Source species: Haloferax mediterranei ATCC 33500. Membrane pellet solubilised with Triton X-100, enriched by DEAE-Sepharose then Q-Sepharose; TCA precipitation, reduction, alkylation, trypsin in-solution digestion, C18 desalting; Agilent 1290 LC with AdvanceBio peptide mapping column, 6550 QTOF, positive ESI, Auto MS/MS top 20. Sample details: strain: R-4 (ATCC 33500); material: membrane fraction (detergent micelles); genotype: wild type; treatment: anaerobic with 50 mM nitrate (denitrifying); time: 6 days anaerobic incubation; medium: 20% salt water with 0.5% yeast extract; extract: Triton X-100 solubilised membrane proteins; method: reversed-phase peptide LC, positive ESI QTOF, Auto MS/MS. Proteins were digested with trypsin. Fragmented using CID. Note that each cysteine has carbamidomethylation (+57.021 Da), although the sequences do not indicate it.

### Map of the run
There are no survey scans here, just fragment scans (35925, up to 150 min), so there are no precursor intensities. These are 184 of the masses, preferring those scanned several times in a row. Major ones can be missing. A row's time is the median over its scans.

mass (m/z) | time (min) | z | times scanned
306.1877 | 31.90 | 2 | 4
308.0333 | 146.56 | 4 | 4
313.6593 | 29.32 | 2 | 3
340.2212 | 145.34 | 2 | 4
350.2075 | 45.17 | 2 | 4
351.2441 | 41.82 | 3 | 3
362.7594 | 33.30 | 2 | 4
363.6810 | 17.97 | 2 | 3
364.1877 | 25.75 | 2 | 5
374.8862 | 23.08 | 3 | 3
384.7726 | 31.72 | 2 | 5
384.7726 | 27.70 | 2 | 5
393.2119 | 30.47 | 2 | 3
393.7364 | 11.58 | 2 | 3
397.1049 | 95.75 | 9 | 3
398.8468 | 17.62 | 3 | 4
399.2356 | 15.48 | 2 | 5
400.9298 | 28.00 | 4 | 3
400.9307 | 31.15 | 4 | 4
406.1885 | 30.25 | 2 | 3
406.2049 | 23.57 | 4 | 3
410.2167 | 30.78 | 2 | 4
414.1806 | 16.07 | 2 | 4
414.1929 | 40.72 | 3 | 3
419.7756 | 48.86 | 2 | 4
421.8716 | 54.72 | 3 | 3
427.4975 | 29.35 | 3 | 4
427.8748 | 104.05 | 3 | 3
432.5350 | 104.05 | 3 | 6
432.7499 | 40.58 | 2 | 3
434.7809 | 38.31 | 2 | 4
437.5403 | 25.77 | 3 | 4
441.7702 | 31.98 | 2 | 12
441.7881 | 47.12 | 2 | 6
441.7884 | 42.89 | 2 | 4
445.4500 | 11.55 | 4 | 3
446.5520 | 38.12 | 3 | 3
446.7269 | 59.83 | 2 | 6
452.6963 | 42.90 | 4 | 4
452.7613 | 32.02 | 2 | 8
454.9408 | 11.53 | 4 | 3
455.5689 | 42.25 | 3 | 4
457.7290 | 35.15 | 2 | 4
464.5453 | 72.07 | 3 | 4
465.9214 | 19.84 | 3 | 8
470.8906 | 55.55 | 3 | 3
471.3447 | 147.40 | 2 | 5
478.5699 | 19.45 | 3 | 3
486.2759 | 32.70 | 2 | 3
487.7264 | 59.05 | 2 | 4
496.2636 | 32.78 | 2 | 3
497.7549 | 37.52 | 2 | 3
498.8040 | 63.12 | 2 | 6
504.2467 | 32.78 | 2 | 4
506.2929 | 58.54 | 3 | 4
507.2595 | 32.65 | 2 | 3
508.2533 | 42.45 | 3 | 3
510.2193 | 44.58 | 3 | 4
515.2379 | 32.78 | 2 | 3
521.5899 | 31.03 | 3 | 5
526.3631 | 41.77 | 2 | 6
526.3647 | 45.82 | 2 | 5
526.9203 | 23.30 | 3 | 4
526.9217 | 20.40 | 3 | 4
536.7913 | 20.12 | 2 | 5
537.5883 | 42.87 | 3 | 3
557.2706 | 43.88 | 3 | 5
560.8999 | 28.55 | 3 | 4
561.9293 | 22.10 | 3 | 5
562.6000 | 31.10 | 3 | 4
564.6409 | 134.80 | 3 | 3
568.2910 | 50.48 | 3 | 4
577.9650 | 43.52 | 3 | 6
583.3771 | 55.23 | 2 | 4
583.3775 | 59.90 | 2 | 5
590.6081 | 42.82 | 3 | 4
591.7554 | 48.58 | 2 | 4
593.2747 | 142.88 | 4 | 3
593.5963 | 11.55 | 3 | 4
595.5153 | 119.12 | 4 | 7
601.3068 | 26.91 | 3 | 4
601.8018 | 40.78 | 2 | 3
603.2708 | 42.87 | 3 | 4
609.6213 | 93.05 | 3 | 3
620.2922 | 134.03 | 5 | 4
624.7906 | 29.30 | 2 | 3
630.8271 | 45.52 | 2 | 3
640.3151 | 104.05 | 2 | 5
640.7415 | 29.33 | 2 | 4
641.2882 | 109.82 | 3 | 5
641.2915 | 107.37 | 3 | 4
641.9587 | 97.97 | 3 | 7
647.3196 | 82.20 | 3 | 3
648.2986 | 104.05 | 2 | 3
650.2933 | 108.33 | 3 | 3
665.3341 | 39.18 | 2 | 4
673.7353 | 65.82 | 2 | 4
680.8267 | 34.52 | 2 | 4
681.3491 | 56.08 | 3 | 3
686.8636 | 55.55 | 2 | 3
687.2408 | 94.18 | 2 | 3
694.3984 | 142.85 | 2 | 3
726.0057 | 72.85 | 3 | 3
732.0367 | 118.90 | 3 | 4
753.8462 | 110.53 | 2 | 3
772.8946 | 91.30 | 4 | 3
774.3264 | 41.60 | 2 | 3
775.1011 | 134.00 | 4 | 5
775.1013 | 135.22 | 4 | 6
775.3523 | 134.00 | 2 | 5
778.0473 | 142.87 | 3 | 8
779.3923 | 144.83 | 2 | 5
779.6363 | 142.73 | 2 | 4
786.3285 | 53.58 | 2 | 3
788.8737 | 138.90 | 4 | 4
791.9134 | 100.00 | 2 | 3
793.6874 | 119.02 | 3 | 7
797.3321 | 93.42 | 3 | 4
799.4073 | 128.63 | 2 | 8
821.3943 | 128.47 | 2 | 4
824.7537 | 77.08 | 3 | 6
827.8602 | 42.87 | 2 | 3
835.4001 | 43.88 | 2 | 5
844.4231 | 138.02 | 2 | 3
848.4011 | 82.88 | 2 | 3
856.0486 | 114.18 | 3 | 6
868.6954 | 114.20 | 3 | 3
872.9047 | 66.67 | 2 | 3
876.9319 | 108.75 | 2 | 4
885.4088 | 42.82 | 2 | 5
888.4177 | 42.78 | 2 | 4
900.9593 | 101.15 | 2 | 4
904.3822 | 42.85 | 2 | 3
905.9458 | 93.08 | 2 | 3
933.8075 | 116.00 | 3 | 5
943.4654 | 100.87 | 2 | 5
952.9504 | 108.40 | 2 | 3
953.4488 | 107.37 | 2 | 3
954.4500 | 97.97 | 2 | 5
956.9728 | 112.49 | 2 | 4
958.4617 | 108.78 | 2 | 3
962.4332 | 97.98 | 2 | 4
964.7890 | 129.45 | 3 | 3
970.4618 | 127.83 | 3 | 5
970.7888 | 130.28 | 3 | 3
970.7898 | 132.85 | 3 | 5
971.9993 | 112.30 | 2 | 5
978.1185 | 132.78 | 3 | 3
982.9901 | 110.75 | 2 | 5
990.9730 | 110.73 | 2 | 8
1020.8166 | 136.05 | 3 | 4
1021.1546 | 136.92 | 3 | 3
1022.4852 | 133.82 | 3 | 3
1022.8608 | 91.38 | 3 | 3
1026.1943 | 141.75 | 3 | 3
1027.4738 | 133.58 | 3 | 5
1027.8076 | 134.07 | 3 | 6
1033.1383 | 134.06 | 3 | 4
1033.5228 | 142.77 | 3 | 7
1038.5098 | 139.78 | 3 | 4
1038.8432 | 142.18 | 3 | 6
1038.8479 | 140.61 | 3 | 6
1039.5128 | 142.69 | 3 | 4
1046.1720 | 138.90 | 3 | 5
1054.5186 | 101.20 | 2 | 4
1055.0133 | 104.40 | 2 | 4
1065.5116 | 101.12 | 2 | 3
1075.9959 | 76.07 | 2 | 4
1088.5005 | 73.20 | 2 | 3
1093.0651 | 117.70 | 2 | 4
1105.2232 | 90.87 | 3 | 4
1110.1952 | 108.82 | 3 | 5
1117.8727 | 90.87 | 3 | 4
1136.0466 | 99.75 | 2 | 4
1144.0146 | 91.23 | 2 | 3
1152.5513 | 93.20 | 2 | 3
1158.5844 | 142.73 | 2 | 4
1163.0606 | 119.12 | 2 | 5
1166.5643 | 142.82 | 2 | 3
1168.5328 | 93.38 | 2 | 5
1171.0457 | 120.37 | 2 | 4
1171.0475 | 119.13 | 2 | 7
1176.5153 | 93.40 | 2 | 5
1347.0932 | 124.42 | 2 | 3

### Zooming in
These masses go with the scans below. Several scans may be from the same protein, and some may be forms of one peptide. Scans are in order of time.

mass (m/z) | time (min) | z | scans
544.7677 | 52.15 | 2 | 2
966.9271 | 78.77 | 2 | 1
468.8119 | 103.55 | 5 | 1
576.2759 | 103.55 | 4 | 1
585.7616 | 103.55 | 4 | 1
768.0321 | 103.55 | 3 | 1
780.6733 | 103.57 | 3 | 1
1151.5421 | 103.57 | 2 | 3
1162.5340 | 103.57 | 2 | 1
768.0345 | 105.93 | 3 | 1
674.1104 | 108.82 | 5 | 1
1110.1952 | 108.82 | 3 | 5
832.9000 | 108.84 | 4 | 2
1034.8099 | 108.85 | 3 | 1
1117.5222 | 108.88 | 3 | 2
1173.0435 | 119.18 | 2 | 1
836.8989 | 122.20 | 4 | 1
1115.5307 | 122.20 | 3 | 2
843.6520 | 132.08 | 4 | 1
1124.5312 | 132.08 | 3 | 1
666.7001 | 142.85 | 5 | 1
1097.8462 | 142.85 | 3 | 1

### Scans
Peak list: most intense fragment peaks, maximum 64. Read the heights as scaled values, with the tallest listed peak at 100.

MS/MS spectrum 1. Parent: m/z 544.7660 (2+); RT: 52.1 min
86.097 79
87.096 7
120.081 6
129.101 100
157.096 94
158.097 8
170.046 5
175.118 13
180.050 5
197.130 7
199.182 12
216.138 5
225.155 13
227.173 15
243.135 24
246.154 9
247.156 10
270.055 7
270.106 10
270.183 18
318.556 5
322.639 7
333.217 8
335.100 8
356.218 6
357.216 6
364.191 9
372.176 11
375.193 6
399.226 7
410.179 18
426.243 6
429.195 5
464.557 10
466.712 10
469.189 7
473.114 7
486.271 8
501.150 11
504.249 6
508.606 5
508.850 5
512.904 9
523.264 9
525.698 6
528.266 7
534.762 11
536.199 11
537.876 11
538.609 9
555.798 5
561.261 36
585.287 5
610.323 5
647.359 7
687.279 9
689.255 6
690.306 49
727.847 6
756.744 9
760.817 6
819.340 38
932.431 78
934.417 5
Peak assignments: 86.10: immonium L/I | 129.10: a1 | 157.10: b1 | 175.12: y1 | 243.14: int. LE | 246.15: y2 | 270.18: b2 | 372.18: int. LEE | 375.19: y3 | 399.23: b3 | 410.18: y7²⁺ | 429.20: int. LEEG | 466.71: y8²⁺ | 504.25: y4 | 528.27: b4 | 561.26: y5 | 585.29: b5 | 690.31: y6 | 819.34: y7 | 932.43: y8
Proposed peptides:
1) [Carbamyl]-ILEEGEEAR: 90%
Source protein: ATP synthase subunit H (atpH, I3R1C5)

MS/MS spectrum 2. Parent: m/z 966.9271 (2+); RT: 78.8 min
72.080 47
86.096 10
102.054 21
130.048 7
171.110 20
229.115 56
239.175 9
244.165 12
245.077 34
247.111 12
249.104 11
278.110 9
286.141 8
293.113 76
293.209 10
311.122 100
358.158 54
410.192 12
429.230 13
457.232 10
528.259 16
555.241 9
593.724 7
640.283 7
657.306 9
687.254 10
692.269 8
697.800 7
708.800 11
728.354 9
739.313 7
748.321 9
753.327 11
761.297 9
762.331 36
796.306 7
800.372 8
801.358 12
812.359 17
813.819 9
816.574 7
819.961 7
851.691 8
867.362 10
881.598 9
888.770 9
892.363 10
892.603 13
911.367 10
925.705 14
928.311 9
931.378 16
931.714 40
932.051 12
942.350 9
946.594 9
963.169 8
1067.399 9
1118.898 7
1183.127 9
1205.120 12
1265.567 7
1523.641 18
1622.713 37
Peak assignments: 72.08: immonium V | 86.10: immonium L/I | 102.05: immonium E | 245.08: b2 | 286.14: int. DAV | 293.11: y2-H2O | 311.12: y2 | 358.16: b3 | 410.19: y3 | 457.23: b4 | 528.26: b5 | 555.24: b10²⁺ | 657.31: b6 | 728.35: b7 | 753.33: b14-H2O²⁺ | 762.33: b14²⁺ | 867.36: b16-H2O²⁺ | 1523.64: b14 | 1622.71: b15
Proposed peptides:
1) DELVAEAEDHIDDAVEY: 99%
Source protein: ATP synthase subunit H (atpH, I3R1C5)

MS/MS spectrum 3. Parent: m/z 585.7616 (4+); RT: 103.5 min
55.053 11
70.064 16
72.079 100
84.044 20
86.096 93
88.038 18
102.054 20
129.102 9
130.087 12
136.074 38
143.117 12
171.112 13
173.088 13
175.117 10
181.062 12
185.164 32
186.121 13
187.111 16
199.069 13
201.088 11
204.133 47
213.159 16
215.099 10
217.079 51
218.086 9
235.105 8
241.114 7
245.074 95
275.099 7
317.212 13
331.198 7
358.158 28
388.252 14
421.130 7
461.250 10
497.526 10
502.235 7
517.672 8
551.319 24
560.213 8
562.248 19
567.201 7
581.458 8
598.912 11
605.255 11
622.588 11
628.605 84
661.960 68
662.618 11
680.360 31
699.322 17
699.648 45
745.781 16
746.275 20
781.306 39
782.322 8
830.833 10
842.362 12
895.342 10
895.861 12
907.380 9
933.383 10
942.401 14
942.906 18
Peak assignments: 72.08: immonium V | 84.04: immonium E-H2O | 86.10: immonium L/I | 88.04: a1 | 102.05: immonium E | 129.10: y1-H2O | 130.09: y1-NH3 | 136.07: immonium Y | 143.12: int. VA-CO | 171.11: int. VA | 185.16: int. LV-CO | 186.12: y4-NH3²⁺ | 187.11: y2-NH3 | 201.09: int. AE | 204.13: y2 | 213.16: int. LV | 217.08: a2 | 235.11: int. YA | 245.07: b2 | 358.16: b3 | 388.25: y4 | 551.32: y5 | 628.61: y17³⁺ | 680.36: y6 | 699.32: y19³⁺ | 745.78: b13²⁺ | 781.31: b14²⁺ | 830.83: b15²⁺ | 842.36: y15²⁺ | 895.34: b8 | 933.38: y17-H2O²⁺ | 942.40: y17²⁺ | 942.91: y17²⁺ iso1
Proposed peptides:
1) DELVAEAEDHIDDAVEYAIGK and a calcium ion in place of two protons (+37.947 Da), position not fixed by the fragments: 90%
Source protein: ATP synthase subunit H (atpH, I3R1C5)

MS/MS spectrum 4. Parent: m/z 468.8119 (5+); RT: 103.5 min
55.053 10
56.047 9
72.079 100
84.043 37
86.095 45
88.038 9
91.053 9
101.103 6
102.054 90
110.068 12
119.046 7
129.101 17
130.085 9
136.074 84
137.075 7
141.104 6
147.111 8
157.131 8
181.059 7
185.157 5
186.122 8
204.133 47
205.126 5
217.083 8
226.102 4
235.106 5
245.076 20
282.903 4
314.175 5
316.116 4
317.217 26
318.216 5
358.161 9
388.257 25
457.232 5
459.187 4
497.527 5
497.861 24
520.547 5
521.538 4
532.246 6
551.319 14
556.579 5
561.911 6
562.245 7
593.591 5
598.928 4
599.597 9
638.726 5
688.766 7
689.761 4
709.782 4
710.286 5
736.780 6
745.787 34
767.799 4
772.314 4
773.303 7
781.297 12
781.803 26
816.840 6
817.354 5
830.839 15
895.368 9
The same neutral mass as scan 3, at another charge and at about the same time. A modification may sit on another residue here, which would move the fragments between the two sites. Shared peaks include that scan's b2, b3, b13²⁺, b14²⁺, b15²⁺, y2, y4 and y5.
Peak assignments: 72.08: immonium V | 84.04: immonium E-H2O | 86.10: immonium L/I | 88.04: a1 | 102.05: immonium E | 129.10: y1-H2O | 130.09: y1-NH3 | 136.07: immonium Y | 137.08: immonium Y iso1 | 147.11: y1 | 186.12: y2-H2O | 204.13: y2 | 217.08: a2 | 235.11: int. YA | 245.08: b2 | 316.12: int. AED | 317.22: y3 | 358.16: b3 | 388.26: y4 | 457.23: b4 | 532.25: y10-NH3²⁺ | 551.32: y5 | 736.78: b13-H2O²⁺ | 745.79: b13²⁺ | 772.31: b14-H2O²⁺ | 781.30: b14²⁺ | 830.84: b15²⁺ | 895.37: b16²⁺
Proposed peptides:
1) DELVAEAEDHIDDAVEYAIGK plus a potassium ion in place of a proton (+37.956 Da), site not determined: 90%
Source protein: ATP synthase subunit H (atpH, I3R1C5)

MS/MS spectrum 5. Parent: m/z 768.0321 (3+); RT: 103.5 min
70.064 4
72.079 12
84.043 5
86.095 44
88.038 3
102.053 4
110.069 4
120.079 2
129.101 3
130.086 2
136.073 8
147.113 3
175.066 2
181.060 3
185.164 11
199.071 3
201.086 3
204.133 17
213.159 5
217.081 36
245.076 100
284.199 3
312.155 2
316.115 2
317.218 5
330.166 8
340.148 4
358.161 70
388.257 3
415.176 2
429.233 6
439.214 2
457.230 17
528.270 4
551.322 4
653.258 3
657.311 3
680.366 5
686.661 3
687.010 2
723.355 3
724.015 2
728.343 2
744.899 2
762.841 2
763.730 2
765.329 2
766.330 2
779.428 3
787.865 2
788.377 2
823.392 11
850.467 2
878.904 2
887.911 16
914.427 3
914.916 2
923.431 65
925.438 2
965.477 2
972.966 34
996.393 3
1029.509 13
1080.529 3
Relative to scan 3, this peptide measures about 37.94 Da lighter. The peaks in common include that scan's b2, b3, y2, y4, y5 and y6. Moved by the same mass, divided by the ion's charge: scan 3's y15²⁺ to 823.39, y17²⁺ to 923.43.
Peak assignments: 72.08: immonium V | 86.10: immonium L/I | 88.04: a1 | 110.07: immonium H | 129.10: y1-H2O | 130.09: y1-NH3 | 136.07: immonium Y | 147.11: y1 | 185.16: int. LV-CO | 201.09: int. AE | 204.13: y2 | 213.16: int. LV | 217.08: a2 | 245.08: b2 | 284.20: int. LVA | 316.12: int. AED | 317.22: y3 | 330.17: a3 | 340.15: b3-H2O | 358.16: b3 | 388.26: y4 | 429.23: a4 | 439.21: b4-H2O | 457.23: b4 | 528.27: b5 | 551.32: y5 | 657.31: b6 | 680.37: y6 | 723.36: y13²⁺ | 728.34: b7 | 779.43: y7 | 787.87: y14²⁺ | 823.39: y15²⁺ | 850.47: y8 | 878.90: y16-H2O²⁺ | 887.91: y16²⁺ | 914.43: y17-H2O²⁺ | 914.92: y17-NH3²⁺ | 923.43: y17²⁺ | 972.97: y18²⁺ | 1029.51: y19²⁺ | 1080.53: y10
Proposed peptides:
1) DELVAEAEDHIDDAVEYAIGK: 99%
Source protein: ATP synthase subunit H (atpH, I3R1C5)

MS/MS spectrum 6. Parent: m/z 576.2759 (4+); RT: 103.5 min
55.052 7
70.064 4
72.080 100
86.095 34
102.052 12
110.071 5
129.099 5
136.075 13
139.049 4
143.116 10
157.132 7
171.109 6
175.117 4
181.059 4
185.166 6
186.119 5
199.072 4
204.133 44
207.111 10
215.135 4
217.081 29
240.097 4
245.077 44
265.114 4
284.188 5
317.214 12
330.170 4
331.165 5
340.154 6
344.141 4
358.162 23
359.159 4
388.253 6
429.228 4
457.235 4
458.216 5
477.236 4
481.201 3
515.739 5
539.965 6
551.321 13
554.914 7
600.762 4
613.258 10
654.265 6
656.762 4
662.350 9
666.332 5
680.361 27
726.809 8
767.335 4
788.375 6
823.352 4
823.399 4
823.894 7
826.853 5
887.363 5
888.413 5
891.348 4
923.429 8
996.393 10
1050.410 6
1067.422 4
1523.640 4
The same neutral mass as scan 5, in a different charge state and at about the same time. The peaks in common include scan 5's b4, y2, y3, y4, y5, y6, y15²⁺ and y17²⁺.
Peak assignments: 72.08: immonium V | 86.10: immonium L/I | 110.07: immonium H | 136.08: immonium Y | 186.12: y4-NH3²⁺ | 204.13: y2 | 217.08: a2 | 245.08: b2 | 317.21: y3 | 330.17: a3 | 340.15: b3-H2O | 358.16: b3 | 388.25: y4 | 457.24: b4 | 477.24: int. EYAI | 481.20: int. DHID | 551.32: y5 | 662.35: y6-H2O | 680.36: y6 | 726.81: b13²⁺ | 823.40: y15²⁺ | 823.89: y15²⁺ iso1 | 923.43: y17²⁺ | 1523.64: b14
Proposed peptides:
1) DELVAEAEDHIDDAVEYAIGK: 99%
Source protein: ATP synthase subunit H (atpH, I3R1C5)

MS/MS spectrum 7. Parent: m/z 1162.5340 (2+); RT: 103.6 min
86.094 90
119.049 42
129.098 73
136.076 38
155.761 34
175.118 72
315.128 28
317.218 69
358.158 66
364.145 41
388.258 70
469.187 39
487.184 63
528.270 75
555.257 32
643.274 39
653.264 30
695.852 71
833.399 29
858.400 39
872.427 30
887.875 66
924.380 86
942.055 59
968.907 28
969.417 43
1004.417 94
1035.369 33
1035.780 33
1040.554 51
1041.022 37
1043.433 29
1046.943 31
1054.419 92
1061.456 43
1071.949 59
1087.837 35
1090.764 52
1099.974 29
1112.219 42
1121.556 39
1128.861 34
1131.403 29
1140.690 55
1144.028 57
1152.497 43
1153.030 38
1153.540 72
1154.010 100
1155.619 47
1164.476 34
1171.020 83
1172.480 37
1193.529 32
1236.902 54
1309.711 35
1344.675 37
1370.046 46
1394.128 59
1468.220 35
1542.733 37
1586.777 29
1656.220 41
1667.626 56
Peak assignments: nothing assigned
Proposed peptides: no peptide assigned

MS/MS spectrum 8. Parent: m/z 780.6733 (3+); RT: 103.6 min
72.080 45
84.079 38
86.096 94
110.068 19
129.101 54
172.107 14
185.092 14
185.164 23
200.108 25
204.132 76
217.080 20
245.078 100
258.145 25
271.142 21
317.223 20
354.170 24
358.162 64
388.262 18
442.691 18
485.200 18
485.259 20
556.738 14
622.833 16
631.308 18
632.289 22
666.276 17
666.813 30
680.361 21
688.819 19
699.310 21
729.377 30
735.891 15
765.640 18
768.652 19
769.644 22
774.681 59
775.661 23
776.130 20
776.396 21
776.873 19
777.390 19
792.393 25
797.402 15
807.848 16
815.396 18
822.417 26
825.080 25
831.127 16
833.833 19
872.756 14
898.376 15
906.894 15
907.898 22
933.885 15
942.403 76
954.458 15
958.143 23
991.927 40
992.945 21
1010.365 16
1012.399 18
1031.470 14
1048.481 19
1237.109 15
Peak assignments: 72.08: immonium V | 86.10: immonium L/I | 204.13: y2 | 217.08: a2 | 245.08: b2 | 317.22: y3 | 358.16: b3 | 388.26: y4 | 680.36: y6 | 774.68: precursor-H2O³⁺ | 833.83: y15-NH3²⁺ | 898.38: y16-NH3²⁺ | 906.89: y16²⁺ | 933.89: y17-NH3²⁺ | 942.40: y17²⁺ | 991.93: y18²⁺ | 1010.37: b9 | 1012.40: b18²⁺ | 1048.48: y19²⁺
Proposed peptides:
1) DELVAEAEDHIDDAVEYAIGK with a calcium ion in place of two protons (+37.947 Da) (unlocalised): 40%
Source protein: ATP synthase subunit H (atpH, I3R1C5), if the peptide is right

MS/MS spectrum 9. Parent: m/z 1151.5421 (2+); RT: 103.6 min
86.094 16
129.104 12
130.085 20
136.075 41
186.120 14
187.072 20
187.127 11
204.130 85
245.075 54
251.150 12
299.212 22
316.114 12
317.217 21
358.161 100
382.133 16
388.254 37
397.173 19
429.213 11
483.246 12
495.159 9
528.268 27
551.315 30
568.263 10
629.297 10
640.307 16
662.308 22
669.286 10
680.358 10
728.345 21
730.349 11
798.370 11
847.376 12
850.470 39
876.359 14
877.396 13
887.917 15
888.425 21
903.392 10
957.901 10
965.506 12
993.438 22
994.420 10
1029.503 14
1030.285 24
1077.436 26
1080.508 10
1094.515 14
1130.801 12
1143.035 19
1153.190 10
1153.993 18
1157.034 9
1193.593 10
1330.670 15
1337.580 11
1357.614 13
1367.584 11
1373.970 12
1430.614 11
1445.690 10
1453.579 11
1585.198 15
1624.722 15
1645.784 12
The same neutral mass as scan 5, in a different charge state and at about the same time. The peaks in common include that scan's y3, y4, y5, y6, y8, y10, y16²⁺ and y19²⁺.
Peak assignments: 86.09: immonium L/I | 130.09: y1-NH3 | 136.08: immonium Y | 187.07: int. DA | 204.13: y2 | 245.08: b2 | 251.15: int. HI | 316.11: int. AED | 317.22: y3 | 358.16: b3 | 382.13: int. EDH | 388.25: y4 | 528.27: b5 | 551.32: y5 | 669.29: b12²⁺ | 680.36: y6 | 728.35: b7 | 850.47: y8 | 887.92: y16²⁺ | 888.43: y16²⁺ iso1 | 957.90: b17²⁺ | 965.51: y9 | 993.44: b18²⁺ | 1029.50: y19²⁺ | 1080.51: y10 | 1143.04: precursor-NH3²⁺ | 1193.59: y11 | 1330.67: y12 | 1337.58: b12 | 1445.69: y13 | 1645.78: y15
Proposed peptides:
1) DELVAEAEDHIDDAVEYAIGK: 99%
Source protein: ATP synthase subunit H (atpH, I3R1C5)

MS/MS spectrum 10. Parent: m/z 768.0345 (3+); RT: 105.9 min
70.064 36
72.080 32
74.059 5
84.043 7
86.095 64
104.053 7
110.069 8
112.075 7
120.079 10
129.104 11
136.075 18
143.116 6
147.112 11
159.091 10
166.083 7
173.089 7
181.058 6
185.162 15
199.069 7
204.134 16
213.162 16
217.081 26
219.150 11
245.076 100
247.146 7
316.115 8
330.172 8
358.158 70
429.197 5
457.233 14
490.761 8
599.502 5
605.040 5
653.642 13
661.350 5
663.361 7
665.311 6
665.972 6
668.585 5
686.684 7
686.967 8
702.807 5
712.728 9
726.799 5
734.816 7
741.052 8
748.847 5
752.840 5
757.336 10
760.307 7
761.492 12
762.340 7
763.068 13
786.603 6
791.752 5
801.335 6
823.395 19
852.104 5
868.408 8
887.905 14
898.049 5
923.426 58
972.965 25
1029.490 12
The same neutral mass as scan 6, in a different charge state, but 2 min later. The peaks in common include scan 6's b2, b3, b4, b13²⁺, y2, y15²⁺ and y17²⁺.
Peak assignments: 72.08: immonium V | 74.06: y1²⁺ | 86.10: immonium L/I | 110.07: immonium H | 129.10: y1-H2O | 136.08: immonium Y | 147.11: y1 | 204.13: y2 | 217.08: a2 | 245.08: b2 | 316.12: int. AED | 330.17: a3 | 358.16: b3 | 457.23: b4 | 726.80: b13²⁺ | 762.34: b14²⁺ | 823.40: y15²⁺ | 887.91: y16²⁺ | 923.43: y17²⁺ | 972.97: y18²⁺ | 1029.49: y19²⁺
Proposed peptides:
1) DELVAEAEDHIDDAVEYAIGK: 90%
Source protein: ATP synthase subunit H (atpH, I3R1C5)

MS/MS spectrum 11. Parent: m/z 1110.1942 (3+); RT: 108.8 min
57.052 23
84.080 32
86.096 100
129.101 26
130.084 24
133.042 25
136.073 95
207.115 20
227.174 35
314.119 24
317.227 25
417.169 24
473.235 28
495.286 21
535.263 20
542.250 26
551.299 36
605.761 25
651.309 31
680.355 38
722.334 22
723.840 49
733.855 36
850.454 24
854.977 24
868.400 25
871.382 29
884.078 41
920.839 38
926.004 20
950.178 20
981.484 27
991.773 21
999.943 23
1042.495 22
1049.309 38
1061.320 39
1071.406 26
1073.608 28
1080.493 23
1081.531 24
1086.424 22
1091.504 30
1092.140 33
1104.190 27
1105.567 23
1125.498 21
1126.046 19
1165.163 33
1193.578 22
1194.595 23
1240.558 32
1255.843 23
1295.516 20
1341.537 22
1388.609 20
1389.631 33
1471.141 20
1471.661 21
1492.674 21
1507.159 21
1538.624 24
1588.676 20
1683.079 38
Compared with scan 9, the neutral mass is about 1026.49 Da heavier. Recurring here: scan 9's y6, y8, y10 and y11. Shifted by that mass, divided by the ion's charge: scan 9's b17²⁺ to 1471.14 (b26²⁺ here).
Peak assignments: 84.08: immonium K-NH3 | 86.10: immonium L/I | 129.10: y1-H2O | 130.08: y1-NH3 | 136.07: immonium Y | 227.17: b2 | 680.36: y6 | 733.86: b13-NH3²⁺ | 850.45: y8 | 871.38: b8 | 991.77: y27³⁺ | 999.94: b18²⁺ | 1080.49: y10 | 1104.19: precursor-H2O³⁺ | 1125.50: b10-NH3 | 1193.58: y11 | 1389.63: b25²⁺ | 1471.14: b26²⁺
Proposed peptides:
1) ILEEGEEARDELVAEAEDHIDDAVEYAIGK: 60%
Source protein: ATP synthase subunit H (atpH, I3R1C5), if the peptide is right

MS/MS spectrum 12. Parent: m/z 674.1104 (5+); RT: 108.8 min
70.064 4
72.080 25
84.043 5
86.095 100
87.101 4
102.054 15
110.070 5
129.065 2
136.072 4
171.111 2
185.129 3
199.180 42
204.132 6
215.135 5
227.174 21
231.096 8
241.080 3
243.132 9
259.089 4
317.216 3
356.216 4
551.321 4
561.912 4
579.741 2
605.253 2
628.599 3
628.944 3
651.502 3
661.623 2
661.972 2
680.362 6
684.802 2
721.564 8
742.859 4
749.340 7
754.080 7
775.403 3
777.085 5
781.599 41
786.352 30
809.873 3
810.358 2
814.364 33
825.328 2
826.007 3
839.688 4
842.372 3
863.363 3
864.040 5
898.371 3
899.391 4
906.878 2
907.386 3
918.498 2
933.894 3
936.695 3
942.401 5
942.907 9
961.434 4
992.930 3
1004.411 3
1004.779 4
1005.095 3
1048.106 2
Compared with scan 3, the neutral mass is about 1026.50 Da heavier. Recurring here: that scan's y2, y5, y6, y15²⁺, y17²⁺ and y17³⁺.
Peak assignments: 72.08: immonium V | 84.04: immonium E-H2O | 86.10: immonium L/I | 102.05: immonium E | 110.07: immonium H | 136.07: immonium Y | 171.11: int. VA | 185.13: int. AI | 199.18: a2 | 204.13: y2 | 227.17: b2 | 231.10: int. EE-CO | 241.08: int. EE-H2O | 243.13: int. LE | 259.09: int. EE | 317.22: y3 | 356.22: b3 | 551.32: y5 | 561.91: y15³⁺ | 628.60: y17³⁺ | 661.62: y18³⁺ | 680.36: y6 | 684.80: y12²⁺ | 839.69: b22³⁺ | 842.37: y15²⁺ | 863.36: b23³⁺ | 898.37: y16-NH3²⁺ | 899.39: y24³⁺ | 906.88: y16²⁺ | 907.39: y16²⁺ iso1 | 933.89: y17-NH3²⁺ | 942.40: y17²⁺ | 942.91: y17²⁺ iso1 | 961.43: y26³⁺
Proposed peptides:
1) ILEEGEEARDELVAEAEDHIDDAVEYAIGK, carrying a calcium ion in place of two protons (+37.947 Da) at an undetermined site: 90%
Source protein: ATP synthase subunit H (atpH, I3R1C5)

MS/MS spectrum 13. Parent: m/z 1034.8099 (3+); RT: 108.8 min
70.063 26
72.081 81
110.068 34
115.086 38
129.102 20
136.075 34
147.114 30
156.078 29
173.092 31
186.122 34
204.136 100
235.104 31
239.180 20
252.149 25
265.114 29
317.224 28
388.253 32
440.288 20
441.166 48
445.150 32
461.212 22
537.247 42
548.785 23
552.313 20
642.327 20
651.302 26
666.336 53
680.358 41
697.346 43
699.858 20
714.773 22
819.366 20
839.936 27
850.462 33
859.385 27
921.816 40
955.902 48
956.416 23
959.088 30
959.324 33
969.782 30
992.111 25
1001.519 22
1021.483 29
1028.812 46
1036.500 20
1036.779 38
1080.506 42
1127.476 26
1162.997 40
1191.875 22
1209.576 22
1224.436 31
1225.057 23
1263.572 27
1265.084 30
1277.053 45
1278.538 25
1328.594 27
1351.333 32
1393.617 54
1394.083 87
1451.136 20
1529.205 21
Relative to scan 6, the neutral mass is about 800.33 Da heavier. Recurring here: scan 6's y2, y3, y4 and y6.
Peak assignments: 72.08: immonium V | 129.10: y1-H2O | 136.08: immonium Y | 147.11: y1 | 186.12: y4-NH3²⁺ | 204.14: y2 | 317.22: y3 | 388.25: y4 | 445.15: b4 | 680.36: y6 | 850.46: y8 | 1028.81: precursor-H2O³⁺ | 1080.51: y10 | 1265.08: y23²⁺ | 1328.59: b12 | 1393.62: b25²⁺
Proposed peptides:
1) EEGEEARDELVAEAEDHIDDAVEYAIGK: 90%
Source protein: ATP synthase subunit H (atpH, I3R1C5)

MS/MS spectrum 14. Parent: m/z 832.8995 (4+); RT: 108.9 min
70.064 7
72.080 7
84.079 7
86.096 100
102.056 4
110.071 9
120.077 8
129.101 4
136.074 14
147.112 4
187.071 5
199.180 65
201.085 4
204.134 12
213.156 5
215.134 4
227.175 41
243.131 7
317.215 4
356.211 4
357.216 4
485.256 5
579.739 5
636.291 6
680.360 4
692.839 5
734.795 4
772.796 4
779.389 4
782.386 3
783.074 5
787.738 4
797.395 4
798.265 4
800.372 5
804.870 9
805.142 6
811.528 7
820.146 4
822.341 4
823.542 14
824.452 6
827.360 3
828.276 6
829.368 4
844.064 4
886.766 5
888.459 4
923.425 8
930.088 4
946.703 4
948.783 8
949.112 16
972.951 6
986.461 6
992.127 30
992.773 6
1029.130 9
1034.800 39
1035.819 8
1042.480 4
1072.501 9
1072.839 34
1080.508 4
Against scan 12, this peptide measures about 37.95 Da lighter. The peaks in common include scan 12's b2, b3, y2, y3 and y6. Shifted by that mass, divided by the ion's charge: that scan's y17²⁺ to 923.43, y26³⁺ to 948.78.
Peak assignments: 72.08: immonium V | 86.10: immonium L/I | 102.06: immonium E | 110.07: immonium H | 129.10: y1-H2O | 136.07: immonium Y | 147.11: y1 | 187.07: int. EG | 199.18: a2 | 201.09: int. EA | 204.13: y2 | 227.18: b2 | 243.13: int. LE | 317.22: y3 | 356.21: b3 | 485.26: b4 | 636.29: b11²⁺ | 680.36: y6 | 692.84: b12²⁺ | 800.37: b7 | 886.77: y24³⁺ | 923.43: y17²⁺ | 948.78: y26³⁺ | 949.11: y26³⁺ iso1 | 972.95: y18²⁺ | 1034.80: y28³⁺ | 1042.48: b28³⁺ | 1072.50: y29³⁺ | 1080.51: y10
Proposed peptides:
1) ILEEGEEARDELVAEAEDHIDDAVEYAIGK: 90%
Source protein: ATP synthase subunit H (atpH, I3R1C5)

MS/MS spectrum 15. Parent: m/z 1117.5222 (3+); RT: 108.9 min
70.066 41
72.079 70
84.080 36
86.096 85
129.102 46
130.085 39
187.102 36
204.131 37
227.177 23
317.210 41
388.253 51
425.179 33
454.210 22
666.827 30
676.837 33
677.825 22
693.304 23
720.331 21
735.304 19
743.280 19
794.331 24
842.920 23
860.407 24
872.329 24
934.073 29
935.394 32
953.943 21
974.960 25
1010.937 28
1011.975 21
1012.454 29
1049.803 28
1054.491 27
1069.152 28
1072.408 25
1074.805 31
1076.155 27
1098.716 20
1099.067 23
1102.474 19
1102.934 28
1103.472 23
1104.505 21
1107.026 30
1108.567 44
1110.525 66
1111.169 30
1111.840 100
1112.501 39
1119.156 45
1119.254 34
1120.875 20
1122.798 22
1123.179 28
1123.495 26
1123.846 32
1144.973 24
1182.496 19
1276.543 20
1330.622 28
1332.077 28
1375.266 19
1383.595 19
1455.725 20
Peak assignments: 72.08: immonium V | 84.08: immonium K-NH3 | 86.10: immonium L/I | 129.10: y1-H2O | 130.09: y1-NH3 | 204.13: y2 | 227.18: b2 | 388.25: y4 | 676.84: y12²⁺ | 974.96: y18-H2O²⁺ | 1111.84: precursor-NH3³⁺
Proposed peptides:
1) ILEEGEEARDELVAEAEDHIDDAVEYAIGK + a sodium ion in place of a proton (+21.982 Da) (site open): 25%
Source protein: ATP synthase subunit H (atpH, I3R1C5), if the peptide is right

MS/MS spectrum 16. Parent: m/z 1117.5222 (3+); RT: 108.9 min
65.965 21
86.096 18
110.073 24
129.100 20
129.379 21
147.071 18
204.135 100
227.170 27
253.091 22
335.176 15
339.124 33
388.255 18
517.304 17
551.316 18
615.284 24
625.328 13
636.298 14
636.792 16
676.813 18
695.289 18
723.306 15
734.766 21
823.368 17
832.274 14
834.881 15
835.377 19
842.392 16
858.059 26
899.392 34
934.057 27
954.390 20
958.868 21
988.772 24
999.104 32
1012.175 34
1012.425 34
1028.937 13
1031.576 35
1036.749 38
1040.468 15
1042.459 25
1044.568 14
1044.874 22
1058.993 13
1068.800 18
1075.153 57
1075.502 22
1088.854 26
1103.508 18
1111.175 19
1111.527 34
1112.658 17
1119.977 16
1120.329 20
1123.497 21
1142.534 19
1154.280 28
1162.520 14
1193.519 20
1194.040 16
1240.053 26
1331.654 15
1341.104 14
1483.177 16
Peak assignments: 86.10: immonium L/I | 110.07: immonium H | 129.10: y1-H2O | 204.14: y2 | 227.17: b2 | 388.26: y4 | 551.32: y5 | 636.30: b11²⁺ | 676.81: y12²⁺ | 842.39: b15²⁺ | 1111.53: precursor-H2O³⁺ | 1142.53: b10 | 1162.52: y21²⁺ | 1240.05: b22²⁺
Proposed peptides:
1) ILEEGEEARDELVAEAEDHIDDAVEYAIGK and a sodium ion in place of a proton (+21.982 Da), position not fixed by the fragments: 40%
Source protein: ATP synthase subunit H (atpH, I3R1C5), if the peptide is right

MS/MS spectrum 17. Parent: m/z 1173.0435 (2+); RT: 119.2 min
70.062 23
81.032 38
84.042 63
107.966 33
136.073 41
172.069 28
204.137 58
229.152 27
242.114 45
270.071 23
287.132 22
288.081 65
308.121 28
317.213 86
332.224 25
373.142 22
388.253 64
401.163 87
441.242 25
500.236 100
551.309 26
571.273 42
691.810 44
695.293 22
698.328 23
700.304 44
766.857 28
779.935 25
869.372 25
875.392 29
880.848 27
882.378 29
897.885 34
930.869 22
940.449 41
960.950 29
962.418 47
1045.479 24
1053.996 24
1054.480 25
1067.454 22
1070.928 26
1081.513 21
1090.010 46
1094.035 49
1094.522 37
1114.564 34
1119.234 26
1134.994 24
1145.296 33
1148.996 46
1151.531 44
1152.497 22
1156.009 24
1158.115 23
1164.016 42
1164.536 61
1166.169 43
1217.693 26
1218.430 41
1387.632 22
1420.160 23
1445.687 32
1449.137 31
Compared with scan 6, the neutral mass is about 43.00 Da heavier. Shared peaks include that scan's y2, y3, y4 and y5. Shifted by that mass: that scan's b2 to 288.08, b3 to 401.16, b4 to 500.24.
Peak assignments: 136.07: immonium Y | 204.14: y2 | 270.07: b2-H2O | 288.08: b2 | 317.21: y3 | 388.25: y4 | 401.16: b3 | 500.24: b4 | 551.31: y5 | 571.27: b5 | 700.30: b6 | 882.38: b8-H2O | 897.89: b16²⁺ | 1094.04: y20²⁺ | 1152.50: b10 | 1164.02: precursor-H2O²⁺ | 1164.54: precursor-NH3²⁺ | 1445.69: y13
Proposed peptides:
1) [Carbamyl]-DELVAEAEDHIDDAVEYAIGK: 85%
Source protein: ATP synthase subunit H (atpH, I3R1C5)

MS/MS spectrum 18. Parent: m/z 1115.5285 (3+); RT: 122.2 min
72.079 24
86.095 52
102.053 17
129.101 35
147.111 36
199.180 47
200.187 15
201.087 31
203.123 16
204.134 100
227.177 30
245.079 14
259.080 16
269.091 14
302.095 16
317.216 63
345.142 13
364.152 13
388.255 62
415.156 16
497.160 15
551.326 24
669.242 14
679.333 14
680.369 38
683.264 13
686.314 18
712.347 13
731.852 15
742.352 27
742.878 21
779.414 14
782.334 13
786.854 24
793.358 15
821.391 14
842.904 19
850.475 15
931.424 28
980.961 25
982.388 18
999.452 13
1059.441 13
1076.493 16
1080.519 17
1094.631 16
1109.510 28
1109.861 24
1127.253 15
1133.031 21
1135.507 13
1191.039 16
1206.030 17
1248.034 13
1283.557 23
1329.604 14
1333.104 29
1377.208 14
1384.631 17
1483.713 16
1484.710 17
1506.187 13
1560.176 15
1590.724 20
Peak assignments: 72.08: immonium V | 86.10: immonium L/I | 102.05: immonium E | 129.10: y1-H2O | 147.11: y1 | 199.18: a2 | 201.09: int. EA | 204.13: y2 | 227.18: b2 | 302.10: int. DDA | 317.22: y3 | 364.15: int. EYA | 388.26: y4 | 551.33: y5 | 680.37: y6 | 786.85: y14-H2O²⁺ | 850.48: y8 | 931.42: y17²⁺ | 980.96: y18²⁺ | 1076.49: b19²⁺ | 1080.52: y10 | 1109.51: precursor-H2O³⁺ | 1109.86: precursor-NH3³⁺ | 1133.03: b20²⁺ | 1248.03: b22²⁺ | 1283.56: b23²⁺ | 1333.10: b24²⁺ | 1483.71: b13 | 1484.71: b13 iso1 | 1506.19: b27-NH3²⁺ | 1590.72: y14
Proposed peptides:
1) ILEEGEEARDELVAEAEDH[Oxidation]IDDAVEYAIGK: 35%
Source protein: ATP synthase subunit H (atpH, I3R1C5), if the peptide is right

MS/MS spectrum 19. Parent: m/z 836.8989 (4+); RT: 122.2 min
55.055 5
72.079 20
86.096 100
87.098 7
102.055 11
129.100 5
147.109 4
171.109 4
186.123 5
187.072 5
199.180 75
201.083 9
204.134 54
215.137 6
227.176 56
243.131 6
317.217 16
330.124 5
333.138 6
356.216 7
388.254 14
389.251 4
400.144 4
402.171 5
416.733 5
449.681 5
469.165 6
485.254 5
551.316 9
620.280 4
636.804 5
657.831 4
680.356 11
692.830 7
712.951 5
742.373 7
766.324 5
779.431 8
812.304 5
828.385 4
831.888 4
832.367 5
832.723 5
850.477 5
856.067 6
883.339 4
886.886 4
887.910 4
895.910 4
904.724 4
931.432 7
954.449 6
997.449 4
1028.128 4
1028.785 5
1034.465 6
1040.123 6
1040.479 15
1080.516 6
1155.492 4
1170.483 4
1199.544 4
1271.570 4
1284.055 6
Relative to scan 14, this peptide measures about 16.00 Da heavier. The peaks in common include that scan's b2, b3, b4, b12²⁺, y2, y3, y6 and y10. Moved by the same mass, divided by the ion's charge: that scan's y17²⁺ to 931.43, y28³⁺ to 1040.12.
Peak assignments: 72.08: immonium V | 86.10: immonium L/I | 87.10: immonium L/I iso1 | 102.06: immonium E | 129.10: y1-H2O | 186.12: y2-H2O | 187.07: int. EG | 199.18: a2 | 204.13: y2 | 215.14: int. LE-CO | 227.18: b2 | 243.13: int. LE | 317.22: y3 | 356.22: b3 | 388.25: y4 | 416.73: y8-H2O²⁺ | 469.17: int. AEDH[Oxidation] | 485.25: b4 | 551.32: y5 | 680.36: y6 | 692.83: b12²⁺ | 742.37: b13²⁺ | 779.43: y7 | 832.37: b22³⁺ | 850.48: y8 | 856.07: b23³⁺ | 886.89: y16-H2O²⁺ | 895.91: y16²⁺ | 931.43: y17²⁺ | 1040.12: y28³⁺ | 1080.52: y10 | 1271.57: b11
Proposed peptides:
1) ILEEGEEARDELVAEAEDH[Oxidation]IDDAVEYAIGK: 65%
Source protein: ATP synthase subunit H (atpH, I3R1C5), if the peptide is right

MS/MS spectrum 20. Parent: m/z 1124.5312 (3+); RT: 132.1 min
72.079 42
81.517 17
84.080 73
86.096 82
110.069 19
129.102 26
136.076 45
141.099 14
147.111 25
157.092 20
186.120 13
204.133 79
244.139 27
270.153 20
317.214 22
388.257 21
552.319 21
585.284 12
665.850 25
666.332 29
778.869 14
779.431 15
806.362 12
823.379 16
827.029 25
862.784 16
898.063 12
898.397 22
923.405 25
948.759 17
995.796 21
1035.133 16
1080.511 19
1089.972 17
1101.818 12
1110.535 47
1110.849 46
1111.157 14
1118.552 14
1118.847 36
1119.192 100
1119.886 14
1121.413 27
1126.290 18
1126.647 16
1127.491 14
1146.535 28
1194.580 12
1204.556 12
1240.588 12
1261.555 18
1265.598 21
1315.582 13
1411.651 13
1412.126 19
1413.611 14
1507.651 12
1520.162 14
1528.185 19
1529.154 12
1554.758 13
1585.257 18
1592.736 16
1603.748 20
Peak assignments: 72.08: immonium V | 84.08: immonium K-NH3 | 86.10: immonium L/I | 110.07: immonium H | 129.10: a1 | 136.08: immonium Y | 147.11: y1 | 186.12: y4-NH3²⁺ | 204.13: y2 | 317.21: y3 | 388.26: y4 | 585.28: b5 | 778.87: y14-H2O²⁺ | 779.43: y7 | 823.38: y15²⁺ | 923.41: y17²⁺ | 1080.51: y10 | 1089.97: b19²⁺ | 1118.85: precursor-NH3³⁺ | 1146.54: b20²⁺ | 1261.56: b22²⁺ | 1528.19: b27²⁺
Proposed peptides:
1) [Carbamyl]-ILEEGEEARDELVAEAEDHIDDAVEYAIGK: 30%
Source protein: ATP synthase subunit H (atpH, I3R1C5), if the peptide is right

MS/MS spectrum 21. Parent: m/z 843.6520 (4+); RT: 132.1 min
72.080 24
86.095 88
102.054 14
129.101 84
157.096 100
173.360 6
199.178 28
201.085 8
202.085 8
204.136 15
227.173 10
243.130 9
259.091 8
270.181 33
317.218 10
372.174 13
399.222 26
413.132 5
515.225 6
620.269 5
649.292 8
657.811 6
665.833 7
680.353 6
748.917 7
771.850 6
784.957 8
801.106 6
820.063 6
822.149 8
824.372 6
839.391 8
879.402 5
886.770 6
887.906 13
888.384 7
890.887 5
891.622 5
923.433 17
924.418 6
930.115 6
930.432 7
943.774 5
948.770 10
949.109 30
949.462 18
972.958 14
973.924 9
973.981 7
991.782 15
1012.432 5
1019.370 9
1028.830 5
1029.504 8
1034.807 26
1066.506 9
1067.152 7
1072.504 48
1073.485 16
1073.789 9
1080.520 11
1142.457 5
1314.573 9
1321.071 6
Against scan 14, this peptide measures about 43.01 Da heavier. Shared peaks include scan 14's y6, y10, y17²⁺, y18²⁺, y24³⁺, y26³⁺, y28³⁺ and y29³⁺. Shifted by that mass: that scan's b2 to 270.18, b3 to 399.22.
Peak assignments: 72.08: immonium V | 86.10: immonium L/I | 102.05: immonium E | 129.10: a1 | 157.10: b1 | 201.09: int. EA | 204.14: y2 | 259.09: int. EE | 270.18: b2 | 317.22: y3 | 372.17: int. LEE | 399.22: b3 | 649.29: b11-NH3²⁺ | 665.83: y12²⁺ | 680.35: y6 | 820.06: y22³⁺ | 839.39: precursor-NH3⁴⁺ | 879.40: y16-NH3²⁺ | 886.77: y24³⁺ | 887.91: y16²⁺ | 923.43: y17²⁺ | 948.77: y26³⁺ | 949.11: y26³⁺ iso1 | 972.96: y18²⁺ | 991.78: y27³⁺ | 1029.50: y19²⁺ | 1034.81: y28³⁺ | 1072.50: y29³⁺ | 1080.52: y10 | 1314.57: b11
Proposed peptides:
1) [Carbamyl]-ILEEGEEARDELVAEAEDHIDDAVEYAIGK: 85%
Source protein: ATP synthase subunit H (atpH, I3R1C5)

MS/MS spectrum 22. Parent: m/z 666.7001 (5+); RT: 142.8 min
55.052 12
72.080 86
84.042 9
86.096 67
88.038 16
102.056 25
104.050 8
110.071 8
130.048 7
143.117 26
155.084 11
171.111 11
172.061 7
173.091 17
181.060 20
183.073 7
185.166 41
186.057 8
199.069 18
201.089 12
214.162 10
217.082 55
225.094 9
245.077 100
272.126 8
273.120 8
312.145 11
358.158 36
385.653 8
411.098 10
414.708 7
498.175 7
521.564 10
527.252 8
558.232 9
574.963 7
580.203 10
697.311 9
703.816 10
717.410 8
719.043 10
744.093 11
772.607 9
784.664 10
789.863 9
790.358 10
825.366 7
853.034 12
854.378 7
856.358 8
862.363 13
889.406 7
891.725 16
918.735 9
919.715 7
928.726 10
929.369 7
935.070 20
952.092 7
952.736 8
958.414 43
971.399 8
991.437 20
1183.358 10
Peak assignments: 72.08: immonium V | 86.10: immonium L/I | 88.04: a1 | 102.06: y1-H2O | 110.07: immonium H | 143.12: int. VA-CO | 171.11: int. VA | 173.09: int. AE-CO | 201.09: int. AE | 217.08: a2 | 245.08: b2 | 272.13: int. AEA | 358.16: b3 | 789.86: y14²⁺ | 790.36: y14²⁺ iso1 | 854.38: y15²⁺ | 891.73: y24³⁺ | 958.41: y26³⁺ | 991.44: y27³⁺
Proposed peptides:
1) DELVAEAEDHIDDAVEYAIGKFEEAVNAQT plus a calcium ion in place of two protons (+37.947 Da), site not determined: 40%
Source protein: ATP synthase subunit H (atpH, I3R1C5), if the peptide is right

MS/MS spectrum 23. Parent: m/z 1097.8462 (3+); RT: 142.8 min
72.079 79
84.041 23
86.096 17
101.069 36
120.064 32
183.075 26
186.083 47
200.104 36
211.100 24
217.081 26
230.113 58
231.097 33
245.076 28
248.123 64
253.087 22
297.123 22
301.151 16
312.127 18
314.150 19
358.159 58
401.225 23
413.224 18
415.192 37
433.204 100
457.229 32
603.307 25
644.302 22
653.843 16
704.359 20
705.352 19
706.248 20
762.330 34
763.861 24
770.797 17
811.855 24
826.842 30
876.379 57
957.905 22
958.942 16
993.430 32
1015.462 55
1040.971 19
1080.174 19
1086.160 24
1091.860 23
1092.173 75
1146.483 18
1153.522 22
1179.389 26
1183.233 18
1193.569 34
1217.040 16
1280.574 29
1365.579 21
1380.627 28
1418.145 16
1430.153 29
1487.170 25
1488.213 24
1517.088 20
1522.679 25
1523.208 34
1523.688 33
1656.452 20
Against scan 10, the neutral mass is about 989.44 Da heavier. Shared peaks include scan 10's b2, b3, b4 and b14²⁺. Shifted by that mass, divided by the ion's charge: that scan's y2 to 1193.57 (y11 here), y17²⁺ to 1418.15 (y26²⁺ here).
Peak assignments: 72.08: immonium V | 86.10: immonium L/I | 101.07: immonium Q | 120.06: y1 | 200.10: int. AQ | 217.08: a2 | 230.11: y2-H2O | 231.10: y2-NH3 | 245.08: b2 | 248.12: y2 | 301.15: y3-H2O | 358.16: b3 | 415.19: y4-H2O | 433.20: y4 | 457.23: b4 | 603.31: y6 | 653.84: y12²⁺ | 762.33: b14²⁺ | 811.86: b15²⁺ | 876.38: b16²⁺ | 957.91: b17²⁺ | 993.43: b18²⁺ | 1040.97: b19-H2O²⁺ | 1091.86: precursor-H2O³⁺ | 1092.17: precursor-NH3³⁺ | 1193.57: y11 | 1280.57: b23²⁺ | 1380.63: b25²⁺ | 1418.15: y26²⁺ | 1430.15: b26²⁺ | 1487.17: b27²⁺ | 1522.68: b28²⁺
Proposed peptides:
1) DELVAEAEDHIDDAVEYAIGKFEEAVNAQT: 99%
Source protein: ATP synthase subunit H (atpH, I3R1C5)

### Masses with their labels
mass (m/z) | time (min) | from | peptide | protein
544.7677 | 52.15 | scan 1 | [Carbamyl]-ILEEGEEAR | atpH
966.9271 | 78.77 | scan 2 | DELVAEAEDHIDDAVEY | atpH
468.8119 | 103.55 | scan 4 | DELVAEAEDHIDDAVEYAIGK, carrying a potassium ion in place of a proton (+37.956 Da) at an undetermined site | atpH
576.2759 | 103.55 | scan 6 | DELVAEAEDHIDDAVEYAIGK | atpH
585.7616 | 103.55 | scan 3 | DELVAEAEDHIDDAVEYAIGK with a calcium ion in place of two protons (+37.947 Da) (unlocalised) | atpH
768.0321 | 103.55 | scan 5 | DELVAEAEDHIDDAVEYAIGK | atpH
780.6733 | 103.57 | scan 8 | DELVAEAEDHIDDAVEYAIGK and a calcium ion in place of two protons (+37.947 Da), position not fixed by the fragments (only a guess) | atpH, if the peptide is right
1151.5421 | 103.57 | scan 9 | DELVAEAEDHIDDAVEYAIGK | atpH
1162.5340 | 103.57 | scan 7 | unlabelled | -
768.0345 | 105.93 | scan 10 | DELVAEAEDHIDDAVEYAIGK | atpH
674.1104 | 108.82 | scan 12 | ILEEGEEARDELVAEAEDHIDDAVEYAIGK, carrying a calcium ion in place of two protons (+37.947 Da) at an undetermined site | atpH
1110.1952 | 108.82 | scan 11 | ILEEGEEARDELVAEAEDHIDDAVEYAIGK (uncertain) | atpH, if the peptide is right
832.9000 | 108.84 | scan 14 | ILEEGEEARDELVAEAEDHIDDAVEYAIGK | atpH
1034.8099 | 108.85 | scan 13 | EEGEEARDELVAEAEDHIDDAVEYAIGK | atpH
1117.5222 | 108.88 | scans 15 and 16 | ILEEGEEARDELVAEAEDHIDDAVEYAIGK + a sodium ion in place of a proton (+21.982 Da) (site open) (only a guess) | atpH, if the peptide is right
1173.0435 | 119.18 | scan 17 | [Carbamyl]-DELVAEAEDHIDDAVEYAIGK | atpH
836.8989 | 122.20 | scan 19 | ILEEGEEARDELVAEAEDH[Oxidation]IDDAVEYAIGK (uncertain) | atpH, if the peptide is right
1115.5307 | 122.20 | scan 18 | ILEEGEEARDELVAEAEDH[Oxidation]IDDAVEYAIGK (only a guess) | atpH, if the peptide is right
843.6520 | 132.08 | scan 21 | [Carbamyl]-ILEEGEEARDELVAEAEDHIDDAVEYAIGK | atpH
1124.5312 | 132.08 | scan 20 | [Carbamyl]-ILEEGEEARDELVAEAEDHIDDAVEYAIGK (only a guess) | atpH, if the peptide is right
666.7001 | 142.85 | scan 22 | DELVAEAEDHIDDAVEYAIGKFEEAVNAQT with a calcium ion in place of two protons (+37.947 Da) (unlocalised) (only a guess) | atpH, if the peptide is right
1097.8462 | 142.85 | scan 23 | DELVAEAEDHIDDAVEYAIGKFEEAVNAQT | atpH

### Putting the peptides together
- Scans 1, 2, 3, 4, 5, 6, 9, 10, 12, 13, 14, 17, 21 and 23: 6 peptides of ATP synthase subunit H (atpH, I3R1C5). These scans cover residues 72-110 of its 110 residues. Scans 8, 11, 15, 16, 18, 19, 20 and 22 may belong here too.